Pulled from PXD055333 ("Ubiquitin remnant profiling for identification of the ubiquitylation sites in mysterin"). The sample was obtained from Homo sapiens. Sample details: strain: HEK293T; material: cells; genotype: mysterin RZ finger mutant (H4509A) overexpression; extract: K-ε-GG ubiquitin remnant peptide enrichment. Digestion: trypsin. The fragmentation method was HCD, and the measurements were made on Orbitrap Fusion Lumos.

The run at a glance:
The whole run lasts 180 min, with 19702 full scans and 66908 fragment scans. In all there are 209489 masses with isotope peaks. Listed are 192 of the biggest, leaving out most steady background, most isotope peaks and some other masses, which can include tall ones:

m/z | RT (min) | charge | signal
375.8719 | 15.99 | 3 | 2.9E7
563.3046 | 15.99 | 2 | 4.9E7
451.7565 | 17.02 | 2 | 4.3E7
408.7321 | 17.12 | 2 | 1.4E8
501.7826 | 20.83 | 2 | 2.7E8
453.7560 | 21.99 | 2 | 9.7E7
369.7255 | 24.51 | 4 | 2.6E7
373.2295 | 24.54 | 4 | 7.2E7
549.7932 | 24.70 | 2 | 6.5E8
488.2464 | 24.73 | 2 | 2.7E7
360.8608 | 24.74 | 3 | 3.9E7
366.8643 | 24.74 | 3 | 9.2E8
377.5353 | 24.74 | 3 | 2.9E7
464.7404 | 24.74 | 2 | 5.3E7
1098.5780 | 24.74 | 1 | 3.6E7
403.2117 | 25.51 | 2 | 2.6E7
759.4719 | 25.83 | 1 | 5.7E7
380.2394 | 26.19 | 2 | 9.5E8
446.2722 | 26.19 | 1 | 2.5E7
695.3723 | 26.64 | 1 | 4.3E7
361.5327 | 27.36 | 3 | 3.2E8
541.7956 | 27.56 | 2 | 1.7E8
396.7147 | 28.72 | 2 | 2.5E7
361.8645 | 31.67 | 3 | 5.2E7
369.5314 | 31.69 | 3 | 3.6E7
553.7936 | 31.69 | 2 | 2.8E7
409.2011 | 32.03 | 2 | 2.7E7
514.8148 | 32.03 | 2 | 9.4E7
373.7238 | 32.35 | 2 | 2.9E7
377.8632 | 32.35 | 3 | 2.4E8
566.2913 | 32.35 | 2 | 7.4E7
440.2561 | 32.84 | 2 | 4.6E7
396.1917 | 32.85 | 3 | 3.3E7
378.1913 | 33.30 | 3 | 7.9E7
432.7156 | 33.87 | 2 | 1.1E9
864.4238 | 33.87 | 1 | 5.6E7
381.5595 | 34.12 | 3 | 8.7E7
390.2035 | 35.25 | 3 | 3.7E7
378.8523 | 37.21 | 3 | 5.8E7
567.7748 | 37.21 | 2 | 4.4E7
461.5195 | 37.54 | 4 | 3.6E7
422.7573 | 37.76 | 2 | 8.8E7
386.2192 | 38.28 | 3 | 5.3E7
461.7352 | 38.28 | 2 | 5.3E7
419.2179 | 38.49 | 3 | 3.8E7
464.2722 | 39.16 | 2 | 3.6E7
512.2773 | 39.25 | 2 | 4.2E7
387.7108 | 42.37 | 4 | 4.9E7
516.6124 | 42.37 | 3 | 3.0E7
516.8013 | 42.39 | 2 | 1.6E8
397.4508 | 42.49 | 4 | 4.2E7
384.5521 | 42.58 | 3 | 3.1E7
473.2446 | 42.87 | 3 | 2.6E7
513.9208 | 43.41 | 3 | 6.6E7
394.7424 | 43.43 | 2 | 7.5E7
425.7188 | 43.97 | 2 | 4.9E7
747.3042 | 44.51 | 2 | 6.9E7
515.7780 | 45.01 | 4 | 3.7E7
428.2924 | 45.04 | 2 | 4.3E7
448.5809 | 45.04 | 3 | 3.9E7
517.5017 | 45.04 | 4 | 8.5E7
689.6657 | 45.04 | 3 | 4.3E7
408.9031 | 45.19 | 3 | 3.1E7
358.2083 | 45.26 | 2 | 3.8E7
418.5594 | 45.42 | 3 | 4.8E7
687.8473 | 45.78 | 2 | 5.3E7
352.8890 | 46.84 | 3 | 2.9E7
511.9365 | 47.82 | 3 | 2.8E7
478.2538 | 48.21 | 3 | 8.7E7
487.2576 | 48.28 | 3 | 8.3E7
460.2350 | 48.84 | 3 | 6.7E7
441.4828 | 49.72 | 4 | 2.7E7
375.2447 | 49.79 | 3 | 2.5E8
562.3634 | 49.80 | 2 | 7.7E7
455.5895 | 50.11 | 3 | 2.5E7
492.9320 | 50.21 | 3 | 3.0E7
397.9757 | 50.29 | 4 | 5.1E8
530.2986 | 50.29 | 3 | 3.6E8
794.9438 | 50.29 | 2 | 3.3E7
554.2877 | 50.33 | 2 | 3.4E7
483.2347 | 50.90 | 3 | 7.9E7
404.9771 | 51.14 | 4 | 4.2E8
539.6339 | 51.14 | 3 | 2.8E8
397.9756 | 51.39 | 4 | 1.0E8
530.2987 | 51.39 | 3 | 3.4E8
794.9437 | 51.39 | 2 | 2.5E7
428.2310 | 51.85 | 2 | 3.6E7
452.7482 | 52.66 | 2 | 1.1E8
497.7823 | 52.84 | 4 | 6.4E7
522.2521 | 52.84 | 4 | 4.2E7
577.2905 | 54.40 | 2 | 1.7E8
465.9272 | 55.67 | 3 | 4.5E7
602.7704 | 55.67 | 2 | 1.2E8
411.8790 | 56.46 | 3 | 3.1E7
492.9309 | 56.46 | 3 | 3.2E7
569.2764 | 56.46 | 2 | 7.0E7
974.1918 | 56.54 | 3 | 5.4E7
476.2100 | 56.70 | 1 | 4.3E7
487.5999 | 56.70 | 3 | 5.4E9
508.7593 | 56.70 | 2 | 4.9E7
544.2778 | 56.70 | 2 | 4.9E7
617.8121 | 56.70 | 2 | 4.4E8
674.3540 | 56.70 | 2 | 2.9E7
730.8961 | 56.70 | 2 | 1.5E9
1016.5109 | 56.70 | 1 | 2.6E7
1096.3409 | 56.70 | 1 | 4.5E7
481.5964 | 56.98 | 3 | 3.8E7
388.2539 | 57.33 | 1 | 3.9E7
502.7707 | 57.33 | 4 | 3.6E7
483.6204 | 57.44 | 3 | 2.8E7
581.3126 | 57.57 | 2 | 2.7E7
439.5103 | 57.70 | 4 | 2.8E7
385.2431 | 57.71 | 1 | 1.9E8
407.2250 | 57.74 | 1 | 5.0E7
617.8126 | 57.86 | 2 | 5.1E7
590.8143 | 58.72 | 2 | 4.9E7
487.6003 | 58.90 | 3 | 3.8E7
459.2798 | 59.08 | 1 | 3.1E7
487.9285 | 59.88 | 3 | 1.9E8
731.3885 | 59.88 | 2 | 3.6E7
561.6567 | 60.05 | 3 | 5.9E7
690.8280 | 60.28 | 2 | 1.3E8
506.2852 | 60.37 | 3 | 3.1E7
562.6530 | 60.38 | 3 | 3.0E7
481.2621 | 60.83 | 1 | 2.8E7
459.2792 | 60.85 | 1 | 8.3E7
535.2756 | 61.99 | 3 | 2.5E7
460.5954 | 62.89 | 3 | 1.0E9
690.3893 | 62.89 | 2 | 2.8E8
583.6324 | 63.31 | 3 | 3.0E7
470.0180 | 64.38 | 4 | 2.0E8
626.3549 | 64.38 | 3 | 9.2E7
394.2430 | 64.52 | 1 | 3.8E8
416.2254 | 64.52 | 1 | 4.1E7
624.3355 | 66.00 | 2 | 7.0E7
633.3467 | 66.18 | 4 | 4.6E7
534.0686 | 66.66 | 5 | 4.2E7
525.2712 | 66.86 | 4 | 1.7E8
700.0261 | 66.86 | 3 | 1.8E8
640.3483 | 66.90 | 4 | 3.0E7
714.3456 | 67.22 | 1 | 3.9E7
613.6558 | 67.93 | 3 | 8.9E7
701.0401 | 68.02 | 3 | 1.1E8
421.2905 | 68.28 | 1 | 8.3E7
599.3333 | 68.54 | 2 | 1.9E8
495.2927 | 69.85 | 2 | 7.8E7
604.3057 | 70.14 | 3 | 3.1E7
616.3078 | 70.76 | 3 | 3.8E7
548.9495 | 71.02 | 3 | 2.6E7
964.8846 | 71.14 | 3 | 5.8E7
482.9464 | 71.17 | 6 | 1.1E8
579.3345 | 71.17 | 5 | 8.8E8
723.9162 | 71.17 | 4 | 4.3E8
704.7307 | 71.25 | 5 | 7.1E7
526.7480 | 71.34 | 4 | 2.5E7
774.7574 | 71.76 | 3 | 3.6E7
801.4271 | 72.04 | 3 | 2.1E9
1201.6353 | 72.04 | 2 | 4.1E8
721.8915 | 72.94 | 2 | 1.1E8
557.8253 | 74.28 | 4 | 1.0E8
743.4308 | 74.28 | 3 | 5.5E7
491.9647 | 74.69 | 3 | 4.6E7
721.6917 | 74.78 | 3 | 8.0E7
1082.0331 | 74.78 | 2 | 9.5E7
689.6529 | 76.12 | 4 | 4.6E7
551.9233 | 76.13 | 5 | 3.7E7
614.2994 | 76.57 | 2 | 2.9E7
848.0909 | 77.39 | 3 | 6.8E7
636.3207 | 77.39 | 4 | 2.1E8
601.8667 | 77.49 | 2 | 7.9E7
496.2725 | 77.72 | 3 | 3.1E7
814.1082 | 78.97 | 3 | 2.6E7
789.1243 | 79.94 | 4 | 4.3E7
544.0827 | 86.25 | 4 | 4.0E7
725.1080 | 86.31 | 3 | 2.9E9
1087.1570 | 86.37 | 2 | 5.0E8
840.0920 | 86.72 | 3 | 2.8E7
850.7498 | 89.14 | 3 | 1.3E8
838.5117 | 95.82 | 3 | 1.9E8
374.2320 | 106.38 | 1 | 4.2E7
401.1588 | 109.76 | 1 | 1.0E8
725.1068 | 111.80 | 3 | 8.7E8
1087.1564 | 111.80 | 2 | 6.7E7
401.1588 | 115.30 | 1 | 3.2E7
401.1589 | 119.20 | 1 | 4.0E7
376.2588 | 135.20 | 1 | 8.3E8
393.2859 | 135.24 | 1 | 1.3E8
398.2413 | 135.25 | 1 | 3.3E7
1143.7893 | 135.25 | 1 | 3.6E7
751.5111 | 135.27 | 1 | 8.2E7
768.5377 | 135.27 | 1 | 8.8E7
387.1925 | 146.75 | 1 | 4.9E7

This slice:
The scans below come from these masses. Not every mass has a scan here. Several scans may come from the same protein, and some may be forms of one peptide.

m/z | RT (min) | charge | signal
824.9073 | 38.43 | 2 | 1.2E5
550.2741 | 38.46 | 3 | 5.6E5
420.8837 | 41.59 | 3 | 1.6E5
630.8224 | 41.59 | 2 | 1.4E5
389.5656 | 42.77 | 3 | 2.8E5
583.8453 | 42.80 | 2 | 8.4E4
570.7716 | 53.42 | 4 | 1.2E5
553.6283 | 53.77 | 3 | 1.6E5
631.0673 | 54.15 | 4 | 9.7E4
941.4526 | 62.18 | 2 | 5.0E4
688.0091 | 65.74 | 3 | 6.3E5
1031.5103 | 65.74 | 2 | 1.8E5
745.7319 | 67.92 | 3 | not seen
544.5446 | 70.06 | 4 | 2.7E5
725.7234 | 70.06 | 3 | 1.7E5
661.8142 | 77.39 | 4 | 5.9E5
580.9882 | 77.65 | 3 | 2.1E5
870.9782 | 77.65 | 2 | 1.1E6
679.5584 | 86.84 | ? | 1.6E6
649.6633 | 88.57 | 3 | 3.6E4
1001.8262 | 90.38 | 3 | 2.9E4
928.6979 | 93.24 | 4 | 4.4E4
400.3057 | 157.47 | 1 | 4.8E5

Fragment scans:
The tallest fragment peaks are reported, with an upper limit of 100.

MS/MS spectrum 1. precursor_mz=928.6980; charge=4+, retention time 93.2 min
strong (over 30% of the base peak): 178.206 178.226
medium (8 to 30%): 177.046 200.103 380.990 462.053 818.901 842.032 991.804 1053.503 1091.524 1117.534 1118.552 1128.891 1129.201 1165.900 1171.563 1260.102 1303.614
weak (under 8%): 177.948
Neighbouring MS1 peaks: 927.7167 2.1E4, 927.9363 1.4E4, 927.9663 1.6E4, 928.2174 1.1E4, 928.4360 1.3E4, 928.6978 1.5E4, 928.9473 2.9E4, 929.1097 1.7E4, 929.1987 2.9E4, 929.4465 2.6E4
Identified fragments: none
Sequence: unassigned

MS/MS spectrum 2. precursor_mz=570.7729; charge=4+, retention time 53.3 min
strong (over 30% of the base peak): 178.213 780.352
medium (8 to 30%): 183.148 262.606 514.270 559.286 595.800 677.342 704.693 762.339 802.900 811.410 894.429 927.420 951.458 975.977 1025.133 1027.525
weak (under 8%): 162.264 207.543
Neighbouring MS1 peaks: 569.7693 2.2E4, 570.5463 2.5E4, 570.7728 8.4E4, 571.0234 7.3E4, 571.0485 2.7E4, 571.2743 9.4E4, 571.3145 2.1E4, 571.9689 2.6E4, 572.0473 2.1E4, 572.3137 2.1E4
Identified fragments: 514.270 = y8++ | 595.800 = y9++ | 677.342 = y10++ | 762.339 = b7-H2O | 780.352 = b7 | 927.420 = b8 | 1027.525 = y8
Sequence: EIHDGLDFYYSSK[GG]QHAQK, 55%
From: 60S ribosomal export protein NMD3 (NMD3, Q96D46), if the peptide is right

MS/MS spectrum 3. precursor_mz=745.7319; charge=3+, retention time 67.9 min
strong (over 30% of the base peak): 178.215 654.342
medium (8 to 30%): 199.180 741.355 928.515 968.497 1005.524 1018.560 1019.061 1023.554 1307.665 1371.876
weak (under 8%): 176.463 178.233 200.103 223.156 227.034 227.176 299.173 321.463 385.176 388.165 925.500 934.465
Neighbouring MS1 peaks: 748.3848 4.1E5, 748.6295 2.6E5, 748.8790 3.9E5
Identified fragments: 299.173 = int. QGI | 654.342 = y10++ | 741.355 = y6 | 928.515 = b9 | 968.497 = y8 | 1307.665 = y10
Sequence: SKVDISQGIPK[GG]QVSISFC[Carbamidomethyl]K, 60%
From: 60S ribosomal export protein NMD3 (NMD3, Q96D46), if the peptide is right

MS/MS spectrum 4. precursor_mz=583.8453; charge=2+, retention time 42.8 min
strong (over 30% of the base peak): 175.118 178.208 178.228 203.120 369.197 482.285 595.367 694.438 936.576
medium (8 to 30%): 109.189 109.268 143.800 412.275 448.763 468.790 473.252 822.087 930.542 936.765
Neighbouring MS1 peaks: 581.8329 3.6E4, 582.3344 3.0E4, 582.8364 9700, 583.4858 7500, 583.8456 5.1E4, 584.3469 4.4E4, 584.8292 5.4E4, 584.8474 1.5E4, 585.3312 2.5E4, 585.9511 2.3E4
Identified fragments: 175.118 = y1 | 203.120 = a2 | 369.197 = y3 | 468.790 = y7++ | 473.252 = b3 | 482.285 = y4 | 595.367 = y5 | 694.438 = y6 | 936.576 = y7
Sequence: MVK[GG]VLLGHR, 99%
From: E3 ubiquitin-protein ligase HERC2 (HERC2, O95714)

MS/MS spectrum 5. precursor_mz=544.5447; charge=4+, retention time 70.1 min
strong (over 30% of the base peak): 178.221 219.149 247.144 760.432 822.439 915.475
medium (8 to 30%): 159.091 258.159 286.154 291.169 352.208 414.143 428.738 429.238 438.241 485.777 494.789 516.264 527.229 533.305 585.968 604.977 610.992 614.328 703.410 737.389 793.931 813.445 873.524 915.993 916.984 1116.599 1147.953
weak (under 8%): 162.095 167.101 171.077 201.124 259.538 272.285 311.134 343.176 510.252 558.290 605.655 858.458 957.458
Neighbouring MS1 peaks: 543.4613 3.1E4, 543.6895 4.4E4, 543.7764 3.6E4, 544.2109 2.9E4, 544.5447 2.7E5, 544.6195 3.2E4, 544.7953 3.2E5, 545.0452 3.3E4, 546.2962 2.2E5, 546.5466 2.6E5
Identified fragments: 159.091 = immonium W | 219.149 = a2 | 247.144 = b2 | 258.159 = int. VW-CO | 286.154 = int. VW | 291.169 = y3 | 343.176 = int. VWG | 352.208 = y6++ | 533.305 = y4 | 703.410 = y6 | 737.389 = y13++ | 760.432 = y7 | 793.931 = y14++ | 813.445 = y15-H2O++ | 822.439 = y15++ | 873.524 = y8 | 915.475 = y16++ | 1116.599 = y10
Sequence: VFVWGLNDKDQLGGLK[GG]GSK, 99%
From: E3 ubiquitin-protein ligase HERC2 (HERC2, O95714)

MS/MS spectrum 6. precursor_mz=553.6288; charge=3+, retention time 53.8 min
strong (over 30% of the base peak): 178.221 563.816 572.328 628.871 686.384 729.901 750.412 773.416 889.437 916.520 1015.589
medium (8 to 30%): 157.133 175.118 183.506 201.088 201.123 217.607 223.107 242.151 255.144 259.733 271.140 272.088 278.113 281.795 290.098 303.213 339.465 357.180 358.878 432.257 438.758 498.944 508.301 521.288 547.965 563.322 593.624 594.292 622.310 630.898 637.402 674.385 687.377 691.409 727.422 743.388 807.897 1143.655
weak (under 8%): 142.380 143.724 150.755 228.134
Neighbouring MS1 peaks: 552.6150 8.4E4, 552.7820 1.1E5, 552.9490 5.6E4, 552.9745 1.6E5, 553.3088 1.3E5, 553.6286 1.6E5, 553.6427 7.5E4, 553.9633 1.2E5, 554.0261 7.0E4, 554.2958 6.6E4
Identified fragments: 175.118 = y1 | 201.088 = b2 | 228.134 = int. QV | 242.151 = int. IQ | 272.088 = int. SSD-H2O | 290.098 = int. SSD | 303.213 = y2 | 357.180 = int. DIQ | 432.257 = y3 | 508.301 = y7++ | 563.322 = y8-H2O++ | 563.816 = y8-NH3++ | 572.328 = y8++ | 628.871 = y9++ | 674.385 = y5 | 686.384 = y10++ | 729.901 = y11++ | 773.416 = y12++ | 916.520 = y6 | 1015.589 = y7 | 1143.655 = y8
Sequence: [Acetyl]-ASSDIQVK[GG]ELEKR, 99%
From: Stathmin (STMN1, P16949)

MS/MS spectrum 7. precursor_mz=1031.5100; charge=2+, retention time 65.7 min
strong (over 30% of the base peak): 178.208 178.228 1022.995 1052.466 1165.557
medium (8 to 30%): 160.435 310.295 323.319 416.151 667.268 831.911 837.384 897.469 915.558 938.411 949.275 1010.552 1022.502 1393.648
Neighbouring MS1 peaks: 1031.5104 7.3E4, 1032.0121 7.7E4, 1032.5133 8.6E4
Identified fragments: 667.268 = y6 | 837.384 = y8 | 897.469 = b7 | 938.411 = y9 | 1010.552 = b8 | 1022.502 = prec-H2O++ | 1022.995 = prec-NH3++ | 1052.466 = y10 | 1165.557 = y11 | 1393.648 = y13
Sequence: TPLDK[GG]DLINTGIC[Carbamidomethyl]ESSGK, 90%
From: E3 ubiquitin-protein ligase HERC2 (HERC2, O95714)

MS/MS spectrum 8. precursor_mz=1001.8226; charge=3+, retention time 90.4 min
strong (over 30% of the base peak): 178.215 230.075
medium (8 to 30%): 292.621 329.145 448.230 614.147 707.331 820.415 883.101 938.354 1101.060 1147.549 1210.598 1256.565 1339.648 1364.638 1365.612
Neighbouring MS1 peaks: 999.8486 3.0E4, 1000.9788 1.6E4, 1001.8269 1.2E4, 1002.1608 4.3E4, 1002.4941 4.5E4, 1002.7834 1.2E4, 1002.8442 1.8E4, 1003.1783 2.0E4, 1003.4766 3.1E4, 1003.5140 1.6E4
Identified fragments: 230.075 = b2 | 329.145 = b3 | 448.230 = y3 | 707.331 = y5 | 820.415 = y6 | 1364.638 = y11
Sequence: DNVVC[Carbamidomethyl]LSPK[GG]LAQSLGNMNQIC[Carbamidomethyl]VC[Carbamidomethyl]IR, 90%
From: 60S ribosomal export protein NMD3 (NMD3, Q96D46)

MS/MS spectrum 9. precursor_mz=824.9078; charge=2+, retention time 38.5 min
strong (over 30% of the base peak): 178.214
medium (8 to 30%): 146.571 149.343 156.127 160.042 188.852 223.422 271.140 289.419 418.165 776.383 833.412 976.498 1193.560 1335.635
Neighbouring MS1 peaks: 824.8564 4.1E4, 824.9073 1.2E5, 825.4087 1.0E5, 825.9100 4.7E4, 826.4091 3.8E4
Identified fragments: 833.412 = y8 | 1193.560 = y12 | 1335.635 = y14
Sequence: AK[GG]AAAM[Oxidation]AAAAAETSQR, 60%
From: NEDD4 family-interacting protein 2 (NDFIP2, Q9NV92), if the peptide is right

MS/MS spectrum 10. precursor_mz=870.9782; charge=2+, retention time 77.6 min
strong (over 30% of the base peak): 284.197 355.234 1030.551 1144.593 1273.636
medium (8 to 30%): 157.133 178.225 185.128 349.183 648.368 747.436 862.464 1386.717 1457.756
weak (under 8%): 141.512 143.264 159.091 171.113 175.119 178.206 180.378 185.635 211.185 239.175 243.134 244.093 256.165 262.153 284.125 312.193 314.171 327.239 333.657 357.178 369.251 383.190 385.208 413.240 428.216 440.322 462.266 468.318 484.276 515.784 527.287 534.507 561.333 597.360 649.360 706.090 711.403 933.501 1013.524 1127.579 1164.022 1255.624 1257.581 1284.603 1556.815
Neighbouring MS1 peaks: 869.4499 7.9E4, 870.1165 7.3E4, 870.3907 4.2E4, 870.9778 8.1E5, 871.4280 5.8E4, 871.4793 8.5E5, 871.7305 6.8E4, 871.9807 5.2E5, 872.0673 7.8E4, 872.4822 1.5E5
Identified fragments: 157.133 = a2 | 171.113 = int. VA | 175.119 = y1 | 185.128 = b2 | 243.134 = int. IE | 244.093 = int. EN | 262.153 = y2 | 284.125 = int. PAD | 284.197 = b3 | 314.171 = int. AIE | 327.239 = a4 | 349.183 = y3 | 355.234 = b4 | 357.178 = int. IEN | 383.190 = int. PADV | 413.240 = int. VAIE | 428.216 = int. AIEN | 440.322 = a5 | 462.266 = y4 | 468.318 = b5 | 515.784 = y10++ | 561.333 = y5 | 597.360 = b6 | 648.368 = y6 | 711.403 = b7 | 747.436 = y7 | 862.464 = y8 | 933.501 = y9 | 1013.524 = y10-NH3 | 1030.551 = y10 | 1144.593 = y11 | 1255.624 = y12-H2O | 1273.636 = y12 | 1386.717 = y13 | 1457.756 = y14 | 1556.815 = y15
Sequence: AIVAIENPADVSVISSR, 99%
From: Small ribosomal subunit protein uS2 (RPSA, P08865) (or a close relative)

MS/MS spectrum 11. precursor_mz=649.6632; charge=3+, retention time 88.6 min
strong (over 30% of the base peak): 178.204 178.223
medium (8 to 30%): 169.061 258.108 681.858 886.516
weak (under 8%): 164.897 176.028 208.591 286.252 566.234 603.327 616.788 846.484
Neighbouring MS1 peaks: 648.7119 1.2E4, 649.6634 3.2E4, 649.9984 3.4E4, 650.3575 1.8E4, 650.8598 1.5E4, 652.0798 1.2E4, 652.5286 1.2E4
Identified fragments: 169.061 = b2-H2O | 258.108 = b3 | 603.327 = y5 | 616.788 = y9-NH3++ | 681.858 = y10++
Sequence: [Acetyl]-SGALDVLQM[Oxidation]K[GG]EEDVLK, 55%
From: Small ribosomal subunit protein uS2 (RPSA, P08865) (or a close relative), if the peptide is right

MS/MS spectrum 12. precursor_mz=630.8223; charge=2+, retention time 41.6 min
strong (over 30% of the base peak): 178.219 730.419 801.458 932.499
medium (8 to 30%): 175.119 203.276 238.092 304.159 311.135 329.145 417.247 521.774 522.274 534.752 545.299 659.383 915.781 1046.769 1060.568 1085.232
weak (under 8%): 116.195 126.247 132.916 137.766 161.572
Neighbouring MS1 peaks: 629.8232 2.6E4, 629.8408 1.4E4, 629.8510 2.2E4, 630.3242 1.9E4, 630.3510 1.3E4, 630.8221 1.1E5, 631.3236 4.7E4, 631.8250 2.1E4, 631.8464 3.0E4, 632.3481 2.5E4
Identified fragments: 175.119 = y1 | 304.159 = y2 | 311.135 = b3-H2O | 329.145 = b3 | 417.247 = y3 | 521.774 = y8-H2O++ | 522.274 = y8-NH3++ | 659.383 = y4 | 730.419 = y5 | 801.458 = y6 | 932.499 = y7
Sequence: EAQMAAK[GG]LER, 99%
From: Stathmin (STMN1, P16949)

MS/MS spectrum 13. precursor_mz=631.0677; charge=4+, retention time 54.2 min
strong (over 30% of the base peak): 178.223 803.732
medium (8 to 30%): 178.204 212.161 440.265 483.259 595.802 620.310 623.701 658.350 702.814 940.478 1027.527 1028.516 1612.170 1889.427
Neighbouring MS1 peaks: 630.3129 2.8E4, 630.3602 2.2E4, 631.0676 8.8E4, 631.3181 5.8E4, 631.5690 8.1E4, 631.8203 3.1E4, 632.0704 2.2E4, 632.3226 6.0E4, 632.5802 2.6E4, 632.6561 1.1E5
Identified fragments: 483.259 = y4 | 595.802 = y9++ | 940.478 = y7 | 1027.527 = y8
Sequence: IKEIHDGLDFYYSSK[GG]QHAQK, 55%
From: 60S ribosomal export protein NMD3 (NMD3, Q96D46), if the peptide is right

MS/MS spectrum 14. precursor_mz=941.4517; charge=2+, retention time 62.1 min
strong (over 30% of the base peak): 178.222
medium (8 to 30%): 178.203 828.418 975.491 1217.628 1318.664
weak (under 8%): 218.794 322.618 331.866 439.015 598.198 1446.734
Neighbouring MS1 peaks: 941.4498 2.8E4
Identified fragments: 828.418 = y7 | 975.491 = y8 | 1217.628 = y9 | 1318.664 = y10 | 1446.734 = y11
Sequence: C[Carbamidomethyl]QFQTK[GG]FPAELENR, 90%
From: Golgin subfamily A member 7 (GOLGA7, Q7Z5G4)

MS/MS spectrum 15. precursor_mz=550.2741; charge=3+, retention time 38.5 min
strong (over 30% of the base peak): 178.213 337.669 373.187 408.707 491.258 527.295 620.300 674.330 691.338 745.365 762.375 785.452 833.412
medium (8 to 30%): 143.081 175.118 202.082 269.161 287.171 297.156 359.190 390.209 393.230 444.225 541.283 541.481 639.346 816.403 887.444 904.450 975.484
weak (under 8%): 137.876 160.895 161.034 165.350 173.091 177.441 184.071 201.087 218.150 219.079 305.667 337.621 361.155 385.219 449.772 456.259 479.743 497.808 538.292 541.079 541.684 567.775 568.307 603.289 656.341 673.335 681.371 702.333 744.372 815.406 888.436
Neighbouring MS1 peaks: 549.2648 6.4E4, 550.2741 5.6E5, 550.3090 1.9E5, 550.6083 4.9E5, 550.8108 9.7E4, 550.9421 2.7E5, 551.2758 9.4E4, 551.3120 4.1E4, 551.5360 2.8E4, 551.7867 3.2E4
Identified fragments: 143.081 = int. AA | 173.091 = int. AE-CO | 175.118 = y1 | 201.087 = int. AE | 219.079 = int. AM[Oxidation] | 297.156 = b2-NH3 | 337.669 = b6++ | 361.155 = int. AAAM[Oxidation] | 373.187 = b7++ | 385.219 = b3 | 390.209 = y3 | 408.707 = b8++ | 444.225 = b9++ | 456.259 = b4 | 479.743 = b10++ | 491.258 = y4 | 527.295 = b5 | 620.300 = y5 | 674.330 = b6 | 681.371 = b7-CH4SO | 691.338 = y6 | 744.372 = y7-H2O | 745.365 = b7 | 762.375 = y7 | 815.406 = y8-H2O | 816.403 = b8 | 833.412 = y8 | 887.444 = b9 | 904.450 = y9 | 975.484 = y10
Sequence: AK[GG]AAAM[Oxidation]AAAAAETSQR, 99%
From: NEDD4 family-interacting protein 2 (NDFIP2, Q9NV92)

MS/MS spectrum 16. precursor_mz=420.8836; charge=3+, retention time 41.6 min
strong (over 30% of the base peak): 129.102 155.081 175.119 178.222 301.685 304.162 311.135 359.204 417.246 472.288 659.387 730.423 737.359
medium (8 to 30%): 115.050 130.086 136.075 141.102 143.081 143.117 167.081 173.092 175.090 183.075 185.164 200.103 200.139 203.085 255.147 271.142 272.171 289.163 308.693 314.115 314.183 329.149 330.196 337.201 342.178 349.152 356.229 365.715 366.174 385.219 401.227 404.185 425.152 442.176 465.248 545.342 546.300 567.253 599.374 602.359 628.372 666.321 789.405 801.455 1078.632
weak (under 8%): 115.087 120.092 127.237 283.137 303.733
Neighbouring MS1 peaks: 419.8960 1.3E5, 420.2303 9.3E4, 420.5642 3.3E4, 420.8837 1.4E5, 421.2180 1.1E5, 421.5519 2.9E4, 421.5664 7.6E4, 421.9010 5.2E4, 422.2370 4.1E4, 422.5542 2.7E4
Same neutral mass as scan 12, at another charge and at about the same time. Recurring here: scan 12's b3, y1, y2, y3, y4, y5 and y6.
Identified fragments: 173.092 = a2 | 175.119 = y1 | 183.075 = b2-H2O | 304.162 = y2 | 311.135 = b3-H2O | 329.149 = b3 | 330.196 = y4++ | 365.715 = y5++ | 385.219 = int. AAK[GG] | 401.227 = y6++ | 417.246 = y3 | 442.176 = b4-H2O | 659.387 = y4 | 730.423 = y5 | 801.455 = y6
Sequence: EAQMAAK[GG]LER, 99%
From: Stathmin (STMN1, P16949)

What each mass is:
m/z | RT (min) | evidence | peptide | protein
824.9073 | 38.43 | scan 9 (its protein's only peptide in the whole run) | AK[GG]AAAM[Oxidation]AAAAAETSQR (uncertain) | NDFIP2, if the peptide is right (rests on one peptide)
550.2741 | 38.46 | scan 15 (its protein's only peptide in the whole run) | AK[GG]AAAM[Oxidation]AAAAAETSQR | NDFIP2 (rests on one peptide)
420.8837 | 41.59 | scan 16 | EAQMAAK[GG]LER | STMN1
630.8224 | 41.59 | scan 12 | EAQMAAK[GG]LER | STMN1
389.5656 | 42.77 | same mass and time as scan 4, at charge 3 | MVK[GG]VLLGHR | HERC2
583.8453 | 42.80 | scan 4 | MVK[GG]VLLGHR | HERC2
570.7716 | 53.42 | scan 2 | EIHDGLDFYYSSK[GG]QHAQK (uncertain) | NMD3, if the peptide is right
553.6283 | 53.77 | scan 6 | [Acetyl]-ASSDIQVK[GG]ELEKR | STMN1
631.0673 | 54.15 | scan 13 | IKEIHDGLDFYYSSK[GG]QHAQK (uncertain) | NMD3, if the peptide is right
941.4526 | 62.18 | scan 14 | C[Carbamidomethyl]QFQTK[GG]FPAELENR | GOLGA7
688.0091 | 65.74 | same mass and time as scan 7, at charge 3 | TPLDK[GG]DLINTGIC[Carbamidomethyl]ESSGK | HERC2
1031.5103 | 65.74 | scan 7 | TPLDK[GG]DLINTGIC[Carbamidomethyl]ESSGK | HERC2
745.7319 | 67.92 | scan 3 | SKVDISQGIPK[GG]QVSISFC[Carbamidomethyl]K (uncertain) | NMD3, if the peptide is right
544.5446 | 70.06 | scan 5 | VFVWGLNDKDQLGGLK[GG]GSK | HERC2
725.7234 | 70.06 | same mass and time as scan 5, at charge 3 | VFVWGLNDKDQLGGLK[GG]GSK | HERC2
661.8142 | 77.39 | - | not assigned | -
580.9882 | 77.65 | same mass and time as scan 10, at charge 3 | AIVAIENPADVSVISSR | RPSA (or a close relative)
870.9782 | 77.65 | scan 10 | AIVAIENPADVSVISSR | RPSA (or a close relative)
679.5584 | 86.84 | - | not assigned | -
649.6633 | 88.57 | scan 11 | [Acetyl]-SGALDVLQM[Oxidation]K[GG]EEDVLK (uncertain) | RPSA (or a close relative), if the peptide is right
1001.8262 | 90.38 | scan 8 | DNVVC[Carbamidomethyl]LSPK[GG]LAQSLGNMNQIC[Carbamidomethyl]VC[Carbamidomethyl]IR | NMD3
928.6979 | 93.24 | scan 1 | not assigned | -
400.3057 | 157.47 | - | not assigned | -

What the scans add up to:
- Scans 4, 5 and 7: 3 peptides of E3 ubiquitin-protein ligase HERC2 (HERC2, O95714). These scans cover residues 986-1003, 2961-2979 and 3144-3152 of its 4834 residues.
- Scans 6, 12 and 16: 2 peptides of Stathmin (STMN1, P16949). These scans cover residues 2-14 and 113-122 of its 149 residues.